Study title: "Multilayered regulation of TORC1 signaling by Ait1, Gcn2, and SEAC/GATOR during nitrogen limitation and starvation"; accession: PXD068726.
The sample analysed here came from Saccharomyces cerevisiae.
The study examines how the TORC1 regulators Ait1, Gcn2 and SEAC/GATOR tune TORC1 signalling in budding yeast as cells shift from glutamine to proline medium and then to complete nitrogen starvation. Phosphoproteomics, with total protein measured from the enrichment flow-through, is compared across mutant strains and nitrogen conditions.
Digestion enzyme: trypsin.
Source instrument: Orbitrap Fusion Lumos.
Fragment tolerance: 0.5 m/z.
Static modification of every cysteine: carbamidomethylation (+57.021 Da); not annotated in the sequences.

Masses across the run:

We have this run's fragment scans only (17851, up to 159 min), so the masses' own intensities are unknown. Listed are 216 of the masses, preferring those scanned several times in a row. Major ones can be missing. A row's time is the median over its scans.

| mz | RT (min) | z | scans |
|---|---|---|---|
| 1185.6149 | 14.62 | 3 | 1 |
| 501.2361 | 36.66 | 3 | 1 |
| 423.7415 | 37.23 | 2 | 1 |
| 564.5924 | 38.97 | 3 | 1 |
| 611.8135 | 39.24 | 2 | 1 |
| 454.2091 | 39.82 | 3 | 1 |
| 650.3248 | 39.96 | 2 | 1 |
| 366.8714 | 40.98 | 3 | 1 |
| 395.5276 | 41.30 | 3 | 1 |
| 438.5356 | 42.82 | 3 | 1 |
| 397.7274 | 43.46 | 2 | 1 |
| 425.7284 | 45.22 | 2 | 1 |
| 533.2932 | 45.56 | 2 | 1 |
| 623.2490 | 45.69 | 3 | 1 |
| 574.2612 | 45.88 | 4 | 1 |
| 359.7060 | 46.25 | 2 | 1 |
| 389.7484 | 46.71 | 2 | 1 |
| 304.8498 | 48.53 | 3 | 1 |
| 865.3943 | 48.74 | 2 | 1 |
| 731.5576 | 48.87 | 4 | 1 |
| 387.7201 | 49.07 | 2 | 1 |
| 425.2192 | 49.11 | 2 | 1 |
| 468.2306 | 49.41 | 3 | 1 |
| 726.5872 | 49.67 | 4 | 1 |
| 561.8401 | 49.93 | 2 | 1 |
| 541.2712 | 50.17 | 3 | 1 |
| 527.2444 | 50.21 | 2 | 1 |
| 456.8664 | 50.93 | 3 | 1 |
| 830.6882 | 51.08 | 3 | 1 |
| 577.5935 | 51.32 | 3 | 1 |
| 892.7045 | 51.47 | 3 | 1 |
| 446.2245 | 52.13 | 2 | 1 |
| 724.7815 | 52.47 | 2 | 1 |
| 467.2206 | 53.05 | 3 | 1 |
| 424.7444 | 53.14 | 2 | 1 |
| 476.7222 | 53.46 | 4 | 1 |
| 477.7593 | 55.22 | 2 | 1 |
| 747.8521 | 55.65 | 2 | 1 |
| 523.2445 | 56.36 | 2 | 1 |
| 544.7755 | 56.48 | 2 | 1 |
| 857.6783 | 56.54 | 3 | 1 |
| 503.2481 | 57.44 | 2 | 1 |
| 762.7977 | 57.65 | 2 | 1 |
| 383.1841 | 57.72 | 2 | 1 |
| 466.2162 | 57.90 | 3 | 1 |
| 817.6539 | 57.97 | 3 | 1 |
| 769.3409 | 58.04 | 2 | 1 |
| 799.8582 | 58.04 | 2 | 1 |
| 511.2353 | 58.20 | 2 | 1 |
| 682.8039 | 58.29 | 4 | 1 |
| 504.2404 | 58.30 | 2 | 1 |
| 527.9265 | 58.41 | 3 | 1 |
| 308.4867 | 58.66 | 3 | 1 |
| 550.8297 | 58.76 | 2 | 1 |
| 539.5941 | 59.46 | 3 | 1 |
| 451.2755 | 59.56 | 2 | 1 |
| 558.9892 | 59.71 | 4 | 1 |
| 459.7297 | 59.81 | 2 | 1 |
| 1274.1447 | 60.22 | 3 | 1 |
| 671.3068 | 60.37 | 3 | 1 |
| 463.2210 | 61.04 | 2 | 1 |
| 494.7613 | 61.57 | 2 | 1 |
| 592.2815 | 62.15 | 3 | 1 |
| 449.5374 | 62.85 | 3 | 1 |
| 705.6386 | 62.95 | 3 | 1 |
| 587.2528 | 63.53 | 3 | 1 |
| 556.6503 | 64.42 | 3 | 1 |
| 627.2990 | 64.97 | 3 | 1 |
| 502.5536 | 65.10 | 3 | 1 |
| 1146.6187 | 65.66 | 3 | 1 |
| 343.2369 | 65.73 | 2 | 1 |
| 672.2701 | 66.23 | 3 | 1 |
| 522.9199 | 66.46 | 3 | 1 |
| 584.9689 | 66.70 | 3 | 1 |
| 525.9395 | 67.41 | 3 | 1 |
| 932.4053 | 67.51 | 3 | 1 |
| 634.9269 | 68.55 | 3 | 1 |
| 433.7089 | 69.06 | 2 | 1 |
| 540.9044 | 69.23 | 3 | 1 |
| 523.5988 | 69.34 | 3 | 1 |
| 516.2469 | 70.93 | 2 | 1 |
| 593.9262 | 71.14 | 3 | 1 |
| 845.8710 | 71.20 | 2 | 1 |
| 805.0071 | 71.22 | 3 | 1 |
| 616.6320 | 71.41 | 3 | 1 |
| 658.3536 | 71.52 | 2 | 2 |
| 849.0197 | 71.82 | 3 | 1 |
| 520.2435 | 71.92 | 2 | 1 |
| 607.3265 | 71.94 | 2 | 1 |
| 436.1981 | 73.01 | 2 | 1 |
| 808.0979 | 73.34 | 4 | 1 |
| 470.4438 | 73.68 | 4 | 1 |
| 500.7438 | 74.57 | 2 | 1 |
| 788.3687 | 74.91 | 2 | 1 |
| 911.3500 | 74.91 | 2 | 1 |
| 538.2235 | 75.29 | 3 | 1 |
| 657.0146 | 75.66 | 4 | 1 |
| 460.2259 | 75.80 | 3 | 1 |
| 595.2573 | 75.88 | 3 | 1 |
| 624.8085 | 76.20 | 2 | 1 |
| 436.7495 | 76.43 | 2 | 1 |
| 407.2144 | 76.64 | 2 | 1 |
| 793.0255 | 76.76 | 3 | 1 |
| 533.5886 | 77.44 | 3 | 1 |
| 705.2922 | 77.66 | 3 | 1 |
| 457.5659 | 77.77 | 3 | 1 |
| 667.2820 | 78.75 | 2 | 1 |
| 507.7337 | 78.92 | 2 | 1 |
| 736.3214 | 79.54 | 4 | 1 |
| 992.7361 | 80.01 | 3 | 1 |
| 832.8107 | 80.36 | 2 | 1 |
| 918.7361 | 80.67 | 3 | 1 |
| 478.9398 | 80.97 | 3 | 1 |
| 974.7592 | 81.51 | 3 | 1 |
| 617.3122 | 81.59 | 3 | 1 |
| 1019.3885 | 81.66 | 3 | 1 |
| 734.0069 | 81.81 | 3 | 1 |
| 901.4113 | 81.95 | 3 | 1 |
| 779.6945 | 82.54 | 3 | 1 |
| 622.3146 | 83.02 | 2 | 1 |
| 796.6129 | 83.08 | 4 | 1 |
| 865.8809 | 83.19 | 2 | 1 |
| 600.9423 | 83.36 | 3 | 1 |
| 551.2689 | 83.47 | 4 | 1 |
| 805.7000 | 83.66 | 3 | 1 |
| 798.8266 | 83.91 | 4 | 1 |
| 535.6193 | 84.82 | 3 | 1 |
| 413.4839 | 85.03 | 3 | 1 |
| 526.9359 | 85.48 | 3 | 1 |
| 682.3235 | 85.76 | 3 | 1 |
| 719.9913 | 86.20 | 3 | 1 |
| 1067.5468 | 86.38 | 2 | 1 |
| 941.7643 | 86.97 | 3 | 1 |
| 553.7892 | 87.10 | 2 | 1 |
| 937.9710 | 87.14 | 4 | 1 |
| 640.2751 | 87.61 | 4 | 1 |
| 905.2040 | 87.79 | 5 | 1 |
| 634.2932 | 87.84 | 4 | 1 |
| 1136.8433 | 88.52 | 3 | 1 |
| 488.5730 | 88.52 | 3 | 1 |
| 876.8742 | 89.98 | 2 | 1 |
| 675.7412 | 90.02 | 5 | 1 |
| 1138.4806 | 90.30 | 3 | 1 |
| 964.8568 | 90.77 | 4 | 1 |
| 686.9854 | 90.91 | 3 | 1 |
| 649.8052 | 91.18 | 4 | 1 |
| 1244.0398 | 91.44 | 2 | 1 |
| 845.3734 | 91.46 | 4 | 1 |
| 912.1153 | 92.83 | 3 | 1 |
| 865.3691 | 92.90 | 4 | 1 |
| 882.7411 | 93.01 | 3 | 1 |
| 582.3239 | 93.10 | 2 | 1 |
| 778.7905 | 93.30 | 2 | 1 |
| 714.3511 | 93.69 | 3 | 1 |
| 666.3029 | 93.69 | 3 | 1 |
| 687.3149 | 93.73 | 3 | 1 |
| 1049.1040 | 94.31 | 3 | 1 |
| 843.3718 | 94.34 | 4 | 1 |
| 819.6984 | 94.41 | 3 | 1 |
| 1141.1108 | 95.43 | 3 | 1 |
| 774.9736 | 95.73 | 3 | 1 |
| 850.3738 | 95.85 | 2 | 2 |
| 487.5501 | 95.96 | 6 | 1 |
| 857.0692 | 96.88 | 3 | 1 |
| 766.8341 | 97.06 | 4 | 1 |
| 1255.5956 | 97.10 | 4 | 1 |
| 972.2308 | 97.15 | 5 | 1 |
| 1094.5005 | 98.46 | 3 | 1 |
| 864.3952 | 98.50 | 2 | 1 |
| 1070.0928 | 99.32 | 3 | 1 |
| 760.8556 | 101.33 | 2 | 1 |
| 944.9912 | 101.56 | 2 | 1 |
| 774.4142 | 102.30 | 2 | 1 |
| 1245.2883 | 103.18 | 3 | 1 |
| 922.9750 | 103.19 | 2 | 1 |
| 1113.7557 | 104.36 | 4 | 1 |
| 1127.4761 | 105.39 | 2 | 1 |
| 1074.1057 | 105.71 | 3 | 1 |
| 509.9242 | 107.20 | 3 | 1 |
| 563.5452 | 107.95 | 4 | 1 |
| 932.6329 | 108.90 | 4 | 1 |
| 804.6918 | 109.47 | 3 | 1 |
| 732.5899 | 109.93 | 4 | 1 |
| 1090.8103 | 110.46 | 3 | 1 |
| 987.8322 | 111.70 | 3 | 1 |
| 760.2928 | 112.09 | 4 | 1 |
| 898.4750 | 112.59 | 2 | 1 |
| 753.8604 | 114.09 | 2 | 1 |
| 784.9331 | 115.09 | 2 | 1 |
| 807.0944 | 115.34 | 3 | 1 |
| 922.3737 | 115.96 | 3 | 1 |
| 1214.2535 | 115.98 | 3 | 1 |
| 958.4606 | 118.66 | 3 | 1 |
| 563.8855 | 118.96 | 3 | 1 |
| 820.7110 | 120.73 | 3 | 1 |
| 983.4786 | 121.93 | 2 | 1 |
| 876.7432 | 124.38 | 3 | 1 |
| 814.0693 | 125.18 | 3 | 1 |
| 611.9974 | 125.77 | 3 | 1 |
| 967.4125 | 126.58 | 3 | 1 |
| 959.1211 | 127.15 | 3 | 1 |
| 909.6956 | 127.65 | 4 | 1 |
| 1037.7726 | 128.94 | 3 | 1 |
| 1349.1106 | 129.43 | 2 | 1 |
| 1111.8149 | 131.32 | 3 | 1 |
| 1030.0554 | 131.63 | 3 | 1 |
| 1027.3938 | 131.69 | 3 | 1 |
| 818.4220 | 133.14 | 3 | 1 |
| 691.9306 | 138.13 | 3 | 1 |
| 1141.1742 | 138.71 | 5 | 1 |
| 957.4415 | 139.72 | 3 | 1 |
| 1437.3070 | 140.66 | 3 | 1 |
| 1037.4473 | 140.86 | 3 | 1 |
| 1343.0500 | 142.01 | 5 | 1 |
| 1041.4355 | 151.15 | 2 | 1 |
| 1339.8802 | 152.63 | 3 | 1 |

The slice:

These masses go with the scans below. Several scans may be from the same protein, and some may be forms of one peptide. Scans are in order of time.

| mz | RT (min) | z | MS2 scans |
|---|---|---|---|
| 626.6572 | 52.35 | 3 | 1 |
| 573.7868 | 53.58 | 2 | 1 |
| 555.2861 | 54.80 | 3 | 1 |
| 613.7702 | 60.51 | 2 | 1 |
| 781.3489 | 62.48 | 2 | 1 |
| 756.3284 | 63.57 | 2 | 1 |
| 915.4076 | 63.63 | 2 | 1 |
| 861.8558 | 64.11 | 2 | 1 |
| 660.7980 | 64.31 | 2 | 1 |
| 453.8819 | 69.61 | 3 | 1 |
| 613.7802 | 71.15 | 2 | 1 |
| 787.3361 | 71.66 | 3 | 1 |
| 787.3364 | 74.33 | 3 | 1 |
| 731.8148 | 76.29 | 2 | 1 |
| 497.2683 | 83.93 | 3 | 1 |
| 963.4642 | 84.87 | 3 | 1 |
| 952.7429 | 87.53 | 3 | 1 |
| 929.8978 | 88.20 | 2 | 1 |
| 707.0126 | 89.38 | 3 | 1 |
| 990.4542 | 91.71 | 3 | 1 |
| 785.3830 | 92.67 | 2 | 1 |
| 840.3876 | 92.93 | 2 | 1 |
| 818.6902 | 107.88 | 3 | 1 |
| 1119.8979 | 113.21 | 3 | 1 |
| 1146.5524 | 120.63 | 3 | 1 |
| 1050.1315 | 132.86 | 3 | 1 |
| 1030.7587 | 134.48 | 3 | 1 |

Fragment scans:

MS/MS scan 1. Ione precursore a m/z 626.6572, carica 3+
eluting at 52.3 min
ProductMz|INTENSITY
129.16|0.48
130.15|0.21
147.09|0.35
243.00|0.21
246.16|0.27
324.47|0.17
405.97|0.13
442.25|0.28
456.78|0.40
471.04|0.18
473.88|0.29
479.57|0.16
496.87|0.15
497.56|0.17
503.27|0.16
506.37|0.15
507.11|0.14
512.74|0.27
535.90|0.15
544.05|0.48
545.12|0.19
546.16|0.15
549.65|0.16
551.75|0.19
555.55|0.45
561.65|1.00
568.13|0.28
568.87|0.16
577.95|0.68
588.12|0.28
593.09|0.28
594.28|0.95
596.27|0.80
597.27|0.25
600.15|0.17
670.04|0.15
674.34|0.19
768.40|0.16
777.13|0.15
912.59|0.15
Match: RPATS(ph)TPPRKPS(ph)PVVK
Match confidence: 0.40
Runners-up: RPAT(ph)STPPRKPS(ph)PVVK (confidence 0.30); RPATST(ph)PPRKPS(ph)PVVK (confidence 0.25)
Explained peaks under the best match:
  147.09 y1
  246.16 y2
  442.25 y4
  596.27 b6-H3PO4
  473.88 b9-H3PO4²⁺
  670.04 b12-H3PO4²⁺
  129.16 a1 or y1-H2O
  544.05 y10-H3PO4²⁺ or y9²⁺
  577.95 b10-H2O²⁺ or b15³⁺
  593.09 y10²⁺ or b5
  594.28 precursor-H3PO4³⁺
  597.27 b6-H3PO4 iso1

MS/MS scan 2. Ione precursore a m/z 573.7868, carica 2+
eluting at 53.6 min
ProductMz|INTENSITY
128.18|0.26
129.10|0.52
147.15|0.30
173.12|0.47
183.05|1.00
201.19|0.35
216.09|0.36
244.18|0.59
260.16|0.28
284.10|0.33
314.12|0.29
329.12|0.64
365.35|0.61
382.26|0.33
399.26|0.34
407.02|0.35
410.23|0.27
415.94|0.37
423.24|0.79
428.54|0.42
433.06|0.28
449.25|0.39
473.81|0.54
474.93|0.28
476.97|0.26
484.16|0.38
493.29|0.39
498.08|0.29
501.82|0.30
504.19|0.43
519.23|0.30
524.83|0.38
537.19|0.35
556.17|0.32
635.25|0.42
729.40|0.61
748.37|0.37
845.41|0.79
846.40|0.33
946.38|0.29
Match: VTTPLHSS(ph)PK
Match confidence: 0.75
Runners-up: VTTPLHS(ph)SPK (confidence 0.20)
Explained peaks under the best match:
  147.15 y1
  244.18 y2
  498.08 y4
  635.25 y5
  748.37 y6
  845.41 y7
  423.24 y7²⁺
  946.38 y8
  473.81 y8²⁺
  201.19 b2
  399.26 b4
  129.10 y1-H2O
  183.05 b2-H2O
  284.10 b3-H2O
  173.12 a2
  524.83 precursor-H3PO4²⁺
  846.40 y7 iso1

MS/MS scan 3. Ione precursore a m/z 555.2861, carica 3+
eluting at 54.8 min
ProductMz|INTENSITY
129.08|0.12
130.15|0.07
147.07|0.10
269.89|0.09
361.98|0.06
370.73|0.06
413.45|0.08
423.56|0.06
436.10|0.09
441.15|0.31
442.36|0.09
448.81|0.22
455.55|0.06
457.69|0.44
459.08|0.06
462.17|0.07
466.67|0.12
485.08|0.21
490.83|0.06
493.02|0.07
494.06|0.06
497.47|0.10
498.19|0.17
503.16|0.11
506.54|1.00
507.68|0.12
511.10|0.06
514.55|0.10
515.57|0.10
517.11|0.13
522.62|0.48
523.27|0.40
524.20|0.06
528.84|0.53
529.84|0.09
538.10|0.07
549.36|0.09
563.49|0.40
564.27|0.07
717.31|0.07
Match: SRQS(ph)PPTLSTTRPR
Match confidence: 0.60
Runners-up: S(ph)RQSPPTLSTTRPR (confidence 0.25)
Explained peaks under the best match:
  717.31 y6
  466.67 y8²⁺
  563.49 y10²⁺
  497.47 b13³⁺
  441.15 b4-H3PO4
  522.62 precursor-H3PO4³⁺
  549.36 precursor-H2O³⁺

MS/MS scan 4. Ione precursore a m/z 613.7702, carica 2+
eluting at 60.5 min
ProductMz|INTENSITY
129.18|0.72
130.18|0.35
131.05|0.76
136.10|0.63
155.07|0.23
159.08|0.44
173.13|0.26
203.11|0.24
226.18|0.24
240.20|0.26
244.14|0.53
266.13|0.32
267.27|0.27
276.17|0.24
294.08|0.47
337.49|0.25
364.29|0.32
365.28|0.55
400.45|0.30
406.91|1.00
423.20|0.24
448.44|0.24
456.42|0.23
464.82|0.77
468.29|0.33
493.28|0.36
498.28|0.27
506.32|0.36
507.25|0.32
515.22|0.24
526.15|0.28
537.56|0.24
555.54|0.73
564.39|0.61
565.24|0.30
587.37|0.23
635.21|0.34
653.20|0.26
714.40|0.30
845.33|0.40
Match: VTT(ph)PLHSS(ph)PK
Match confidence: 0.60
Runners-up: VTT(ph)PLHS(ph)SPK (confidence 0.25); VT(ph)TPLHSS(ph)PK (confidence 0.10)
Explained peaks under the best match:
  244.14 y2
  498.28 y4
  635.21 y5
  845.33 y7
  423.20 y7²⁺
  226.18 y2-H2O
  464.82 y8-H3PO4²⁺
  515.22 y9-H3PO4²⁺
  173.13 a2

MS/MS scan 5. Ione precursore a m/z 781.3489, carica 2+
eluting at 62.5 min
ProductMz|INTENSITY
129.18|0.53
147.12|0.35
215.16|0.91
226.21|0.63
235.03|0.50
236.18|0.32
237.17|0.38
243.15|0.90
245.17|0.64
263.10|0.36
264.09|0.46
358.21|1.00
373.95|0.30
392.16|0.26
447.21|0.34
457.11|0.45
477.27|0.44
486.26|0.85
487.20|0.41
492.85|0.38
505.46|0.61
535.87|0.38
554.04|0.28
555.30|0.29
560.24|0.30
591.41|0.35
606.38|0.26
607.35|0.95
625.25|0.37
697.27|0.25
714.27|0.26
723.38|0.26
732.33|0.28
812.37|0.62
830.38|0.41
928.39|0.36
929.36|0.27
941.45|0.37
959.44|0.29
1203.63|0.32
Match: LEDFETSSS(ph)PNKK
Match confidence: 0.90
Runners-up: LEDFETSS(ph)SPNKK (confidence 0.05)
Explained peaks under the best match:
  147.12 y1
  486.26 y4
  928.39 y8
  243.15 b2
  358.21 b3
  555.30 y5-H3PO4
  723.38 y6-NH3
  830.38 y8-H3PO4
  959.44 y9-H3PO4
  554.04 y10-H3PO4²⁺
  215.16 a2
  477.27 a4
  606.38 a5
  732.33 precursor-H3PO4²⁺
  929.36 y8 iso1

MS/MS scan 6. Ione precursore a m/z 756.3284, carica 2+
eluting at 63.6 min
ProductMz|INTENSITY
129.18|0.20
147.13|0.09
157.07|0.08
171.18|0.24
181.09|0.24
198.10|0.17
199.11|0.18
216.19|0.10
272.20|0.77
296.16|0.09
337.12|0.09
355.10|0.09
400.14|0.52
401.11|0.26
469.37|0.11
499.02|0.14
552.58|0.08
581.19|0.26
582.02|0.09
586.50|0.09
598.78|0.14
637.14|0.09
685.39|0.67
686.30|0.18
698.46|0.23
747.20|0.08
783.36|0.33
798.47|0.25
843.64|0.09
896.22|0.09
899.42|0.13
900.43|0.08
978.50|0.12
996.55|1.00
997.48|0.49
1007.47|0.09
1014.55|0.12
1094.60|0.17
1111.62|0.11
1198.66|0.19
Match: QSSDPTISEQS(ph)PR
Match confidence: 0.98
Runners-up: nothing close
Explained peaks:
  272.20 y2
  783.36 y6
  896.22 y7
  997.48 y8
  1094.60 y9
  216.19 b2
  157.07 y1-H2O
  469.37 y4-H3PO4
  685.39 y6-H3PO4
  899.42 y8-H3PO4
  996.55 y9-H3PO4
  1111.62 y10-H3PO4
  1198.66 y11-H3PO4
  198.10 b2-H2O
  199.11 b2-NH3
  400.14 b4-H2O or y7-H3PO4²⁺
  499.02 y9-H3PO4²⁺ or y8²⁺
  798.47 y7-H3PO4 or b8-H2O
  747.20 precursor-H2O²⁺
  686.30 y6-H3PO4 iso1
  900.43 y8-H3PO4 iso1

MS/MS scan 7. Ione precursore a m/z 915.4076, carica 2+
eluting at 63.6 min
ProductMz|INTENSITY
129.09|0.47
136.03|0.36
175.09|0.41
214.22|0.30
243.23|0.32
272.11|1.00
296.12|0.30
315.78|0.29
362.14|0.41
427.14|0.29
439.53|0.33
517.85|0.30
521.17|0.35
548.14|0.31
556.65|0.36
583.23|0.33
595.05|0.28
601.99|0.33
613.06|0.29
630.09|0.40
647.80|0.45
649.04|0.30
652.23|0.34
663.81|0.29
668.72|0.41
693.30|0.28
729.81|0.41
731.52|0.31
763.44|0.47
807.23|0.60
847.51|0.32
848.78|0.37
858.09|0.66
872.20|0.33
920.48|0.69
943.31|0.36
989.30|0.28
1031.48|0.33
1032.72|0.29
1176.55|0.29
Match: SSTPS(ph)NQQLNTTEAGSK
Match confidence: 0.75
Runners-up: SST(ph)PSNQQLNTTEAGSK (confidence 0.20)
Explained peaks under the best match:
  362.14 y4
  693.30 y7
  807.23 y8
  920.48 y9
  1176.55 y11
  872.20 y16²⁺
  175.09 b2
  129.09 y1-H2O

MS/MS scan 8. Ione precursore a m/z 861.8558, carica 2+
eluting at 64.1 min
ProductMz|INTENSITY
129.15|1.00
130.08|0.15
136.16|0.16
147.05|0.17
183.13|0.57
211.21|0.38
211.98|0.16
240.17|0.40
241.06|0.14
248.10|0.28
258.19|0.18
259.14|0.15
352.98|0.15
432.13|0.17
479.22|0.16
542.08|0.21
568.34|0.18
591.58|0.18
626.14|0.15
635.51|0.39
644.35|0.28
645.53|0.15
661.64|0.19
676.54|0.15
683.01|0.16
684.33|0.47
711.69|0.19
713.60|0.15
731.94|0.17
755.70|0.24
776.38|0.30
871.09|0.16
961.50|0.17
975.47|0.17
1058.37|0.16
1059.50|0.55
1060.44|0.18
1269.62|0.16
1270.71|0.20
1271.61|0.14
Match: unassigned

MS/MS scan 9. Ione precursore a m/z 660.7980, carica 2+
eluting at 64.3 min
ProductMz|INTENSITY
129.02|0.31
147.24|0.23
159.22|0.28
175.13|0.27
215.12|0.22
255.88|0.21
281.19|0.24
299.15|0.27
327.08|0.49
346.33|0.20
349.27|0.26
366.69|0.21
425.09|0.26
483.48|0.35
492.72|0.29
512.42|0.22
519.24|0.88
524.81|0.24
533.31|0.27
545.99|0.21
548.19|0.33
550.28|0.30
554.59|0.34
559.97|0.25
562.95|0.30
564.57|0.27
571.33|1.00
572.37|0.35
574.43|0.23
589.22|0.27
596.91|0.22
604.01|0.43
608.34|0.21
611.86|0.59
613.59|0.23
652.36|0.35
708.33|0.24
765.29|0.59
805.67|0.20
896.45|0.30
Match: SVS(ph)AMGHPAVER
Match confidence: 0.65
Runners-up: S(ph)VSAMGHPAVER (confidence 0.30)
Explained peaks under the best match:
  175.13 y1
  571.33 y5
  708.33 y6
  765.29 y7
  896.45 y8
  425.09 b4
  327.08 b4-H3PO4
  524.81 b11-H3PO4²⁺
  159.22 a2
  611.86 precursor-H3PO4²⁺
  572.37 y5 iso1

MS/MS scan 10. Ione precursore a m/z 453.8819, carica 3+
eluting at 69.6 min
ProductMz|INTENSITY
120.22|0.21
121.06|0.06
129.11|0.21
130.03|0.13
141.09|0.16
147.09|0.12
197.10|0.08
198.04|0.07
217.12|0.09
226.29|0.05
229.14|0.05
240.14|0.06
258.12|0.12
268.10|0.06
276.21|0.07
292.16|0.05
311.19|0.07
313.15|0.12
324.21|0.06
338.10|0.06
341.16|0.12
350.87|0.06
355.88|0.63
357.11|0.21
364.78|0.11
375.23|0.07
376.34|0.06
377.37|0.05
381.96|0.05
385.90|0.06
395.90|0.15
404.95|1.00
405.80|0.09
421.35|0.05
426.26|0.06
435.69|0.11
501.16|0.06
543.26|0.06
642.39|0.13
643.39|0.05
Match: no reliable match

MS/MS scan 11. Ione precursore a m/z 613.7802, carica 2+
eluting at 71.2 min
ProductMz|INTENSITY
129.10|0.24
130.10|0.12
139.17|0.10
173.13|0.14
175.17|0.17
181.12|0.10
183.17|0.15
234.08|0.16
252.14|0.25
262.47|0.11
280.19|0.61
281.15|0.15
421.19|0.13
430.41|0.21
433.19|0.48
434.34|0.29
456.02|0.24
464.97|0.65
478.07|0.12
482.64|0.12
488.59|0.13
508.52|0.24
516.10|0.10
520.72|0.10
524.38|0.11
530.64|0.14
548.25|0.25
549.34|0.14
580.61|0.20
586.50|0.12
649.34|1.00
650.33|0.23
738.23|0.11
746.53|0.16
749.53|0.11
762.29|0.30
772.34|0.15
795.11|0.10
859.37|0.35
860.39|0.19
Match: LS(ph)SPLTDSGNR
Match confidence: 0.75
Runners-up: LSS(ph)PLTDSGNR (confidence 0.20)
Explained peaks under the best match:
  175.17 y1
  433.19 y4
  548.25 y5
  649.34 y6
  762.29 y7
  859.37 y8
  430.41 y8²⁺
  464.97 b4
  183.17 b2-H3PO4
  650.33 y6 iso1
  860.39 y8 iso1

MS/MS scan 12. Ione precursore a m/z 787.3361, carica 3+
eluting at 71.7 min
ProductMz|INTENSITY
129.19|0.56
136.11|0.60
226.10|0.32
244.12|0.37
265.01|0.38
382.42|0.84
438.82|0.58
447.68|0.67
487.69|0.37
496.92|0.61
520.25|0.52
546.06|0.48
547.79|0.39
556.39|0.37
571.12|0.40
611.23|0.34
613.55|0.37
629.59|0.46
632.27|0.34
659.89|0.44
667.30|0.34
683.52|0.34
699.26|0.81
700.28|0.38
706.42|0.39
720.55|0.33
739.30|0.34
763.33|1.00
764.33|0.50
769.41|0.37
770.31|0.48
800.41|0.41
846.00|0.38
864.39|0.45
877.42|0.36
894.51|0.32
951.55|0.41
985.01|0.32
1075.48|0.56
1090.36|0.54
Match: DKDS(ph)NSS(ph)ITISTSTPSEM(ox)RK
Match confidence: 0.20
Runners-up: DKDS(ph)NS(ph)SITISTSTPSEM(ox)RK (confidence 0.20); DKDSNS(ph)S(ph)ITISTSTPSEM(ox)RK (confidence 0.10)
Explained peaks under the best match:
  763.33 y6
  864.39 y7
  951.55 y8
  244.12 b2
  447.68 b7²⁺
  611.23 b10²⁺
  764.33 y6 iso1

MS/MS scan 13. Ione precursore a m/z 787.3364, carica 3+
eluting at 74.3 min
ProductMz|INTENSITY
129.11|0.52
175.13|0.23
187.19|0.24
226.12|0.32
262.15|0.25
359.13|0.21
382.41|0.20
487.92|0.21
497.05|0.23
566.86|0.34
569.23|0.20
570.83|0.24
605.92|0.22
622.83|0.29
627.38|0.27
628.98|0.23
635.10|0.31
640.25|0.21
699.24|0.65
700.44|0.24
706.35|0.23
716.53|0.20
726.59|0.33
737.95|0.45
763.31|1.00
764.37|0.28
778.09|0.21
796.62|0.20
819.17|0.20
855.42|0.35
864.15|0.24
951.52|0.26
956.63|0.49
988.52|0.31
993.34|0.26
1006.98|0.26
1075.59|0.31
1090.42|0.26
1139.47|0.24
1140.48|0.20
Match: DKDS(ph)NSS(ph)ITISTSTPSEM(ox)RK
Match confidence: 0.20
Runners-up: DKDS(ph)NS(ph)SITISTSTPSEM(ox)RK (confidence 0.15); DKDS(ph)NSSIT(ph)ISTSTPSEM(ox)RK (confidence 0.10); DKDSNS(ph)S(ph)ITISTSTPSEM(ox)RK (confidence 0.10)
Explained peaks under the best match:
  763.31 y6
  382.41 y6²⁺
  864.15 y7
  951.52 y8
  1139.47 y10
  359.13 b3
  640.25 b5
  129.11 y1-H2O
  1090.42 b9-H2O
  605.92 b11-H3PO4²⁺
  226.12 b2-H2O or y3²⁺
  706.35 y18³⁺ or b19-H3PO4³⁺
  764.37 y6 iso1
  1140.48 y10 iso1

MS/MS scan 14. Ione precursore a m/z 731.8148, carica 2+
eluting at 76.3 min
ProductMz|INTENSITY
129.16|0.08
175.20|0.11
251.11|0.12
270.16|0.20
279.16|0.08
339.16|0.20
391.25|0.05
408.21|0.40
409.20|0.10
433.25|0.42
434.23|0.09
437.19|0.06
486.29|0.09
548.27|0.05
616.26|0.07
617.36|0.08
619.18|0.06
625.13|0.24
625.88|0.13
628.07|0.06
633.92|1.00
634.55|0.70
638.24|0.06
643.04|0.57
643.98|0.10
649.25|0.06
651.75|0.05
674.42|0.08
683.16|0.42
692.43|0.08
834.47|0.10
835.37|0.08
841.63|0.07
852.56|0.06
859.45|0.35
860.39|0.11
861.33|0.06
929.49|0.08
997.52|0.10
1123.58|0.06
Match: RLS(ph)S(ph)PLTDSGNR
Match confidence: 0.98
Runners-up: nothing close
Explained peaks:
  175.20 y1
  433.25 y4
  548.27 y5
  649.25 y6
  859.45 y8
  270.16 b2
  437.19 b3
  841.63 y8-H2O
  339.16 b3-H3PO4
  129.16 a1
  683.16 precursor-H3PO4²⁺
  434.23 y4 iso1
  860.39 y8 iso1

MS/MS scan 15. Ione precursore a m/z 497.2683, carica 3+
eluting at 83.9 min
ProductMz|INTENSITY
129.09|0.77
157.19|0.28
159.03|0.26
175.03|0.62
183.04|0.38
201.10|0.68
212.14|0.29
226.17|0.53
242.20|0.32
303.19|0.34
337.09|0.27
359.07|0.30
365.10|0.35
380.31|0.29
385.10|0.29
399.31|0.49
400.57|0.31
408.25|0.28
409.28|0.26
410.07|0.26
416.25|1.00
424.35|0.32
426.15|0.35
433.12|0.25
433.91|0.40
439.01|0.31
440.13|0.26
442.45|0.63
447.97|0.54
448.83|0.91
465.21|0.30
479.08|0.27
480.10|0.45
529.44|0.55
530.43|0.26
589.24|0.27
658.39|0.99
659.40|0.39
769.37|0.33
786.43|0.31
Match: IKS(ph)PTPQEILQR
Match confidence: 0.80
Runners-up: IKSPT(ph)PQEILQR (confidence 0.20)
Explained peaks under the best match:
  175.03 y1
  303.19 y2
  416.25 y3
  529.44 y4
  658.39 y5
  786.43 y6
  442.45 y7²⁺
  242.20 b2
  157.19 y1-H2O
  408.25 b4-H3PO4
  589.24 b5-H2O
  530.43 y4 iso1
  659.40 y5 iso1

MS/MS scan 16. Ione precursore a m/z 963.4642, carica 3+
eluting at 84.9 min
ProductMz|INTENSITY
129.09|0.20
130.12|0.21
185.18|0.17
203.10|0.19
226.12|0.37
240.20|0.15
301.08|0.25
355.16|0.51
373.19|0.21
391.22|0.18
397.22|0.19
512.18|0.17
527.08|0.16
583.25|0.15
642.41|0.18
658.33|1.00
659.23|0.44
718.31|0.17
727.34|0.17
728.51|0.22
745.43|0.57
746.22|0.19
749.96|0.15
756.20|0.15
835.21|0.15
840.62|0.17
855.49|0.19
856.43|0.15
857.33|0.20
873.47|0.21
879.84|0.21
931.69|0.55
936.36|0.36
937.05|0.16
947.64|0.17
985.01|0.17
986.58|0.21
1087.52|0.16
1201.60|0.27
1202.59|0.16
Match: TTSNANSSGTANNPQEINTIQSPGIEDK
Match confidence: 0.90
Runners-up: nothing close
Explained peaks:
  391.22 y3
  658.33 y6
  745.43 y7
  873.47 y8
  986.58 y9
  1087.52 y10
  1201.60 y11
  835.21 y15²⁺
  203.10 b2
  129.09 y1-H2O
  130.12 y1-NH3
  727.34 y7-H2O
  855.49 y8-H2O
  185.18 b2-H2O
  373.19 y3-H2O or y7²⁺
  659.23 y6 iso1
  1202.59 y11 iso1

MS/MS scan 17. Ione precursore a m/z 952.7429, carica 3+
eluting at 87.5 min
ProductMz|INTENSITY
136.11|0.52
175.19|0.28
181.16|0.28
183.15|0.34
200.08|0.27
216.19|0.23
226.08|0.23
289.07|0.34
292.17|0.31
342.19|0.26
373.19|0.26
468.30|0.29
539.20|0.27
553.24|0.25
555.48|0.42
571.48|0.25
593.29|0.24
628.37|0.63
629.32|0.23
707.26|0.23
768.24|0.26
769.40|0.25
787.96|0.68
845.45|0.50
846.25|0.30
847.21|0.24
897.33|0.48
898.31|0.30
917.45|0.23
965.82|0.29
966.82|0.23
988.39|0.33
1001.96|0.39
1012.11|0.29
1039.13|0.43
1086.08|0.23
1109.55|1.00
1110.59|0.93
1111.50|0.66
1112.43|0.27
Match: YQQAQNQT(ph)GTQGNTFPDESQYQSR
Match confidence: 0.30
Runners-up: YQQAQNQTGT(ph)QGNTFPDESQYQSR (confidence 0.30); YQQAQNQTGTQGNT(ph)FPDESQYQSR (confidence 0.25)
Explained peaks under the best match:
  175.19 y1
  553.24 y4
  897.33 y7
  1109.55 y9
  555.48 y9²⁺
  292.17 b2
  373.19 y3-NH3
  136.11 Y immonium
  898.31 y7 iso1

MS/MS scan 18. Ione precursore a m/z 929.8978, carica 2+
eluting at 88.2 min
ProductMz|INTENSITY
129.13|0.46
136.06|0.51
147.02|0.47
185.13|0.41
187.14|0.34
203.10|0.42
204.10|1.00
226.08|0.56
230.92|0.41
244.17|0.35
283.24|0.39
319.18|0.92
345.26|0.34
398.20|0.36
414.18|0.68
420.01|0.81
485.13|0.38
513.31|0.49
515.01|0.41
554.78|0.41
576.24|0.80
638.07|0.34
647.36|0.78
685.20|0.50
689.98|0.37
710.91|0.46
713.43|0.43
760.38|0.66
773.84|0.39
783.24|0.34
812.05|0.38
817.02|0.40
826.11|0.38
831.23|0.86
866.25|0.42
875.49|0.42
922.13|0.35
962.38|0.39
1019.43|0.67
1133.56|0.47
Match: TENS(ph)VDNGSDLAGVTDGK
Match confidence: 0.99
Runners-up: nothing close
Explained peaks:
  147.02 y1
  204.10 y2
  319.18 y3
  420.01 y4
  576.24 y6
  647.36 y7
  760.38 y8
  875.49 y9
  962.38 y10
  1019.43 y11
  1133.56 y12
  230.92 b2
  345.26 b3
  129.13 y1-H2O
  414.18 b4-H3PO4
  513.31 b5-H3PO4
  203.10 a2

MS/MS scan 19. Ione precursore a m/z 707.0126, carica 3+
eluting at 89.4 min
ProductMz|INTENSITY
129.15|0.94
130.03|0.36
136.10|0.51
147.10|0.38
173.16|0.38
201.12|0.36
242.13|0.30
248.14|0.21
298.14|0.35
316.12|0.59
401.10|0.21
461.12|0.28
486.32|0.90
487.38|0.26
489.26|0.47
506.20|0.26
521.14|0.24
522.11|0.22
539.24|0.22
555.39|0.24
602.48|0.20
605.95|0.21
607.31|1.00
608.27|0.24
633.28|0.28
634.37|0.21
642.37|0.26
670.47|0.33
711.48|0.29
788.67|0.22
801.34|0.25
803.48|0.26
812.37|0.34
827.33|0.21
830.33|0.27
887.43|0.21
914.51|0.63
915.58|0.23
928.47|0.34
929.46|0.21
Match: LSDIKLEDFETSSS(ph)PNKK via the M+1 peak
Match confidence: 0.90
Runners-up: nothing close
Explained peaks:
  147.10 y1
  486.32 y4
  827.33 y7
  928.47 y8
  201.12 b2
  316.12 b3
  670.47 b6
  914.51 b8
  129.15 y1-H2O
  555.39 y5-H3PO4
  642.37 y6-H3PO4
  298.14 b3-H2O
  539.24 b5-H2O
  173.16 a2
  487.38 y4 iso1
  915.58 b8 iso1
  929.46 y8 iso1

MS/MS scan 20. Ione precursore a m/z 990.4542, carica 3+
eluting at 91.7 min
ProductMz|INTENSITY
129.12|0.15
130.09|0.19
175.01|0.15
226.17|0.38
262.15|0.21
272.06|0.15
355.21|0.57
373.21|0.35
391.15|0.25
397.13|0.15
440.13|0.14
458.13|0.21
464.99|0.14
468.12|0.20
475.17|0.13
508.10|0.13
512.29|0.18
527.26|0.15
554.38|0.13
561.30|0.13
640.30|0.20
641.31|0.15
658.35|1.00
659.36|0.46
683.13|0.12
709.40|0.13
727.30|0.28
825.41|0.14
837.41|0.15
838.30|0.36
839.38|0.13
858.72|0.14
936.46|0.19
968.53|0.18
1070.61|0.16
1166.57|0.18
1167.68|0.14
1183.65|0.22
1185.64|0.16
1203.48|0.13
Match: TTSNANSSGTANNPQEINTIQS(ph)PGIEDK via the M+1 peak
Match confidence: 0.90
Runners-up: nothing close
Explained peaks:
  262.15 y2
  391.15 y3
  561.30 y5
  658.35 y6
  825.41 y7
  475.17 b5
  129.12 y1-H2O
  130.09 y1-NH3
  640.30 y6-H2O
  727.30 y7-H3PO4
  936.46 y8-NH3
  968.53 y9-H3PO4
  1183.65 y11-H3PO4
  272.06 b3-H2O
  458.13 b5-NH3
  1203.48 b13-NH3
  175.01 a2
  373.21 y3-H2O or b8-H2O²⁺

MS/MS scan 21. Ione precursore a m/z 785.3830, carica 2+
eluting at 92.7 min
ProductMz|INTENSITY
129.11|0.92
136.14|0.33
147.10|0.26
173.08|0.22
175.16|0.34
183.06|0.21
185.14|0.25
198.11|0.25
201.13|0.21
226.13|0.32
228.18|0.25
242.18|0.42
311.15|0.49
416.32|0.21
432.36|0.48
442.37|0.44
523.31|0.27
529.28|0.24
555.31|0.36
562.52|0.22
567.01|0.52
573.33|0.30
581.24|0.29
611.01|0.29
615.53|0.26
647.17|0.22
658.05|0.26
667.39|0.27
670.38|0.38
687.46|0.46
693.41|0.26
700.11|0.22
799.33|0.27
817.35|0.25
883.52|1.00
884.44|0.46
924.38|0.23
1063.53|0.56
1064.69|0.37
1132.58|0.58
Match: IKS(ph)PT(ph)PQEILQR
Match confidence: 0.99
Runners-up: nothing close
Explained peaks:
  175.16 y1
  416.32 y3
  529.28 y4
  883.52 y7
  442.37 y7²⁺
  581.24 y9²⁺
  242.18 b2
  687.46 b5
  1063.53 y9-H3PO4
  311.15 b3-H3PO4
  670.38 b5-NH3
  884.44 y7 iso1

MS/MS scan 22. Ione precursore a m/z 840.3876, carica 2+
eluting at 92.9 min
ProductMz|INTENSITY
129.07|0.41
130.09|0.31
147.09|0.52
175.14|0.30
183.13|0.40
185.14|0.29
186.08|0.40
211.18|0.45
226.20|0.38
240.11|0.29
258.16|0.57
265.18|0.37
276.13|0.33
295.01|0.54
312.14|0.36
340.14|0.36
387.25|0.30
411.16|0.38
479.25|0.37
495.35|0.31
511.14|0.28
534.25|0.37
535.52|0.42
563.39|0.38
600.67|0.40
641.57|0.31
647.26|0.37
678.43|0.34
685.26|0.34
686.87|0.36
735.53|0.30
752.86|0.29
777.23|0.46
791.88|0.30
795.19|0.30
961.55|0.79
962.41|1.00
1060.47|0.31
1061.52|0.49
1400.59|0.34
Match: IPS(ph)QNVGQELEEEK
Match confidence: 0.99
Runners-up: nothing close
Explained peaks:
  147.09 y1
  276.13 y2
  534.25 y4
  647.26 y5
  961.55 y8
  1060.47 y9
  735.53 y12²⁺
  211.18 b2
  129.07 y1-H2O
  387.25 y3-H2O
  678.43 b7-H3PO4
  183.13 a2
  791.88 precursor-H3PO4²⁺

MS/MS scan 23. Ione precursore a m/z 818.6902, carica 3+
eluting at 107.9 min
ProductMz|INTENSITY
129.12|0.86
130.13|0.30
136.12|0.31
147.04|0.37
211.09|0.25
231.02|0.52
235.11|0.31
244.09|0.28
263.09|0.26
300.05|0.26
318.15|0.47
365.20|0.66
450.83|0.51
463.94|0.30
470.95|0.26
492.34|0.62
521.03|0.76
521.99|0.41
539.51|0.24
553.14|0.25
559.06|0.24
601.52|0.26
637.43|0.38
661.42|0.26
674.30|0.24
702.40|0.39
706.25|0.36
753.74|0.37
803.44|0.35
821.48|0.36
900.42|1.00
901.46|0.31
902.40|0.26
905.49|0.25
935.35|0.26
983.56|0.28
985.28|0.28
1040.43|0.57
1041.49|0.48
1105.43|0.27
Match: DDSIKFDNS(ph)TLGT(ph)PTTHVSMK
Match confidence: 0.70
Runners-up: DDSIKFDNST(ph)LGT(ph)PTTHVSMK (confidence 0.25)
Explained peaks under the best match:
  147.04 y1
  365.20 y3
  463.94 y4
  601.52 y5
  702.40 y6
  803.44 y7
  900.42 y8
  450.83 y8²⁺
  231.02 b2
  318.15 b3
  559.06 b5
  706.25 b6
  821.48 b7
  935.35 b8
  129.12 y1-H2O
  983.56 y9-H3PO4
  492.34 y9-H3PO4²⁺
  521.03 y10-H3PO4²⁺
  300.05 b3-H2O
  553.14 b10-H3PO4²⁺
  1040.43 b19-H3PO4²⁺ or y10-H3PO4
  1105.43 b20-H3PO4²⁺ or b10-H3PO4
  901.46 y8 iso1

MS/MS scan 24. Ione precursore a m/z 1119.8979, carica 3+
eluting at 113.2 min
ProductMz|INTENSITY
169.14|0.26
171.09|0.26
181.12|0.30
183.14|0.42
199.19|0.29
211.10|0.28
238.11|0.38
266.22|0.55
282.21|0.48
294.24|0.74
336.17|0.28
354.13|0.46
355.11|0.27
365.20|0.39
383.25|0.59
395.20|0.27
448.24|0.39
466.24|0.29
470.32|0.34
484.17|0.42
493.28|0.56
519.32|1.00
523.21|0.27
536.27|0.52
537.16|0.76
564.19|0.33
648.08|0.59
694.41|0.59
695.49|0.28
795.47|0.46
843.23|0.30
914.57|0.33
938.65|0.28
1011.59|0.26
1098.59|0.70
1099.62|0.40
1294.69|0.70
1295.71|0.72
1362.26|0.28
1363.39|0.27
Match: ATT(ph)PIAPGVESASQSISSTPTPVSTDTPLHTVK
Match confidence: 0.70
Runners-up: AT(ph)TPIAPGVESASQSISSTPTPVSTDTPLHTVK (confidence 0.10)
Explained peaks under the best match:
  484.17 y4
  694.41 y6
  795.47 y7
  1011.59 y9
  1098.59 y10
  1294.69 y12
  648.08 y12²⁺
  1362.26 y27²⁺
  354.13 b3
  564.19 b5
  395.20 b8²⁺
  336.17 b3-H2O
  466.24 b5-H3PO4 or y4-H2O
  695.49 y6 iso1
  1099.62 y10 iso1
  1295.71 y12 iso1

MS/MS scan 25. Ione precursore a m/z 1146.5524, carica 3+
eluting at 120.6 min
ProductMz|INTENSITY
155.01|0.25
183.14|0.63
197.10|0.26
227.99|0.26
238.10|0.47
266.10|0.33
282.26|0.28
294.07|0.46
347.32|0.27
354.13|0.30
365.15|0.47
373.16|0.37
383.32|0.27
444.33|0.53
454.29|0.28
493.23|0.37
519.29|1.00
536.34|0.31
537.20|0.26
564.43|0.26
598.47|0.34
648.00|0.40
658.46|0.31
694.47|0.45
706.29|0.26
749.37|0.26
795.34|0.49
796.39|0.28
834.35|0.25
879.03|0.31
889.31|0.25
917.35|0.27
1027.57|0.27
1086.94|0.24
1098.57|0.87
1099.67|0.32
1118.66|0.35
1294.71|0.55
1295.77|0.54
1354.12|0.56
Match: ATT(ph)PIAPGVESASQSISST(ph)PTPVSTDTPLHTVK
Match confidence: 0.15
Runners-up: ATT(ph)PIAPGVESASQSISSTPT(ph)PVSTDTPLHTVK (confidence 0.05); ATT(ph)PIAPGVESASQSISS(ph)TPTPVSTDTPLHTVK (confidence 0.05); AT(ph)TPIAPGVESASQSISST(ph)PTPVSTDTPLHTVK (confidence 0.05)
Explained peaks under the best match:
  347.32 y3
  694.47 y6
  795.34 y7
  1098.57 y10
  1294.71 y12
  648.00 y12²⁺
  1354.12 y26²⁺
  354.13 b3
  564.43 b5
  1118.66 y22-H3PO4²⁺
  155.01 b2-H2O
  834.35 b18-H3PO4²⁺
  749.37 y21-H2O³⁺ or y21-NH3³⁺
  796.39 y7 iso1
  1099.67 y10 iso1
  1295.77 y12 iso1

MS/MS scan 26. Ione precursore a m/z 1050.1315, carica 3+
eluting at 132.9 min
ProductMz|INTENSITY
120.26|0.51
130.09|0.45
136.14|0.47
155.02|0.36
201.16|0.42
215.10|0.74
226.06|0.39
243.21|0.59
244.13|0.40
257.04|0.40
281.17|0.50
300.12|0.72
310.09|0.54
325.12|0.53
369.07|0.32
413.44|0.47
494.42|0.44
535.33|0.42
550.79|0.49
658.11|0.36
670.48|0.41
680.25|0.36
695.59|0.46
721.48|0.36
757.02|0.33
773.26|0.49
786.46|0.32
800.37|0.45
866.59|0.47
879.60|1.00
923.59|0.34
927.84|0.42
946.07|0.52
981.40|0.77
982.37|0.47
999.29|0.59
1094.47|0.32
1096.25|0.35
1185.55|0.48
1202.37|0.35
Match: no confident match

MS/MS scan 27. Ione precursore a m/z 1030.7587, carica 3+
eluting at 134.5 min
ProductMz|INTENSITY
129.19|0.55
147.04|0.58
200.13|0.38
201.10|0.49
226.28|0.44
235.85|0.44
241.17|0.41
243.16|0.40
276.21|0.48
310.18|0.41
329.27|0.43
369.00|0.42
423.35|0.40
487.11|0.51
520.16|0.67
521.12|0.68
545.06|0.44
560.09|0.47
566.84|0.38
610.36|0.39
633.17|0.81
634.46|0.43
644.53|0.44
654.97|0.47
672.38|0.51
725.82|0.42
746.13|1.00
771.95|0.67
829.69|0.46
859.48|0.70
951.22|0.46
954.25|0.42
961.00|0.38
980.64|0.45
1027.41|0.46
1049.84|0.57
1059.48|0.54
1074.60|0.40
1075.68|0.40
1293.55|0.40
Match: KIDESVS(ph)DEEFDS(ph)DMESQLIIDEEK
Match confidence: 0.60
Runners-up: KIDES(ph)VSDEEFDS(ph)DMESQLIIDEEK (confidence 0.15); KIDES(ph)VS(ph)DEEFDSDMESQLIIDEEK (confidence 0.10)
Explained peaks under the best match:
  147.04 y1
  276.21 y2
  520.16 y4
  633.17 y5
  746.13 y6
  859.48 y7
  1074.60 y9
  725.82 y12²⁺
  672.38 b6
  954.25 b8
  829.69 b14-H3PO4²⁺
  329.27 a3

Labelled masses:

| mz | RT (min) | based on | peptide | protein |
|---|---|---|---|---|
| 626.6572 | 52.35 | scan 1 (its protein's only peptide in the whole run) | RPATS(ph)TPPRKPS(ph)PVVK (site uncertain) | POL32 (rests on one peptide) |
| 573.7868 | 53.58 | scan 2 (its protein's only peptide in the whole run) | VTTPLHSS(ph)PK (site uncertain) | YML020W (rests on one peptide) |
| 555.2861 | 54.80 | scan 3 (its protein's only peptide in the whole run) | SRQS(ph)PPTLSTTRPR (site uncertain) | IFH1 (rests on one peptide) |
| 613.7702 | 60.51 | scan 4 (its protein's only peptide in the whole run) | VTT(ph)PLHSS(ph)PK (site uncertain) | YML020W (rests on one peptide) |
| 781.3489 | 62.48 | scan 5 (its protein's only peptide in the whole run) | LEDFETSSS(ph)PNKK (site uncertain) | MET1 (rests on one peptide) |
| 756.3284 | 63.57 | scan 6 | QSSDPTISEQS(ph)PR | AKL1 |
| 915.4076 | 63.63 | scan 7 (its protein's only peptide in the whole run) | SSTPS(ph)NQQLNTTEAGSK (site uncertain) | LAM4 (rests on one peptide) |
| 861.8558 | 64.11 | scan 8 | unlabelled | - |
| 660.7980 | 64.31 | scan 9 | SVS(ph)AMGHPAVER (site uncertain) | AKL1 |
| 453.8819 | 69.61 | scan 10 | unlabelled | - |
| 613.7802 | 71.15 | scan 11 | LS(ph)SPLTDSGNR (site uncertain) | TRM2 |
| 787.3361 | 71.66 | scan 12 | DKDS(ph)NSS(ph)ITISTSTPSEM(ox)RK (only a guess) | AKL1, if the peptide is right |
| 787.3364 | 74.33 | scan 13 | DKDS(ph)NSS(ph)ITISTSTPSEM(ox)RK (only a guess) | AKL1, if the peptide is right |
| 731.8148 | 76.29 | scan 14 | RLS(ph)S(ph)PLTDSGNR | TRM2 |
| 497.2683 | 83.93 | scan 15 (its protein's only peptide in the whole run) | IKS(ph)PTPQEILQR (site uncertain) | EAF1 (rests on one peptide) |
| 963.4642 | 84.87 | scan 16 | TTSNANSSGTANNPQEINTIQSPGIEDK | AKL1 |
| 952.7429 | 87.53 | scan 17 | YQQAQNQT(ph)GTQGNTFPDESQYQSR (site uncertain) | AKL1 |
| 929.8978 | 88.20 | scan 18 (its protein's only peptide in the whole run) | TENS(ph)VDNGSDLAGVTDGK | TAF1 (rests on one peptide) |
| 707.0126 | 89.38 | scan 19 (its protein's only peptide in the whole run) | LSDIKLEDFETSSS(ph)PNKK via the M+1 peak | MET1 (rests on one peptide) |
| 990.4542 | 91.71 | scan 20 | TTSNANSSGTANNPQEINTIQS(ph)PGIEDK via the M+1 peak | AKL1 |
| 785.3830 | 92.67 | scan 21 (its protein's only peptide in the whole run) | IKS(ph)PT(ph)PQEILQR | EAF1 (rests on one peptide) |
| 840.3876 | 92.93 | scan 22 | IPS(ph)QNVGQELEEEK | AKL1 |
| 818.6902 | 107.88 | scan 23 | DDSIKFDNS(ph)TLGT(ph)PTTHVSMK (site uncertain) | NOT5 |
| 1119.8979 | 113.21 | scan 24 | ATT(ph)PIAPGVESASQSISSTPTPVSTDTPLHTVK (site uncertain) | NOT5 |
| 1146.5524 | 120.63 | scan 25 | ATT(ph)PIAPGVESASQSISST(ph)PTPVSTDTPLHTVK (only a guess) | NOT5, if the peptide is right |
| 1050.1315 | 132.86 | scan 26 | unlabelled | - |
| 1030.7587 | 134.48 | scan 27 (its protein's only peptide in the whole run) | KIDESVS(ph)DEEFDS(ph)DMESQLIIDEEK (site uncertain) | ASI3 (rests on one peptide) |

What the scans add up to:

- Scans 5 and 19: 2 peptides of Uroporphyrinogen-III C-methyltransferase (MET1, P36150). These scans cover residues 269-286 of its 593 residues.
- Scans 6, 9, 16, 17, 20 and 22: 5 peptides of Serine/threonine-protein kinase AKL1 (AKL1, P38080). These scans cover residues 10-21, 405-418, 437-464, 494-506 and 596-619 of its 1108 residues. Scans 12 and 13 may belong here too.
- Scans 11 and 14: 2 peptides of tRNA (uracil(54)-C(5))-methyltransferase (TRM2, P33753). These scans cover residues 90-101 of its 639 residues.
- Scans 23 and 24: 2 peptides of General negative regulator of transcription subunit 5 (NOT5, Q12514). These scans cover residues 261-314 of its 560 residues. Scan 25 may belong here too.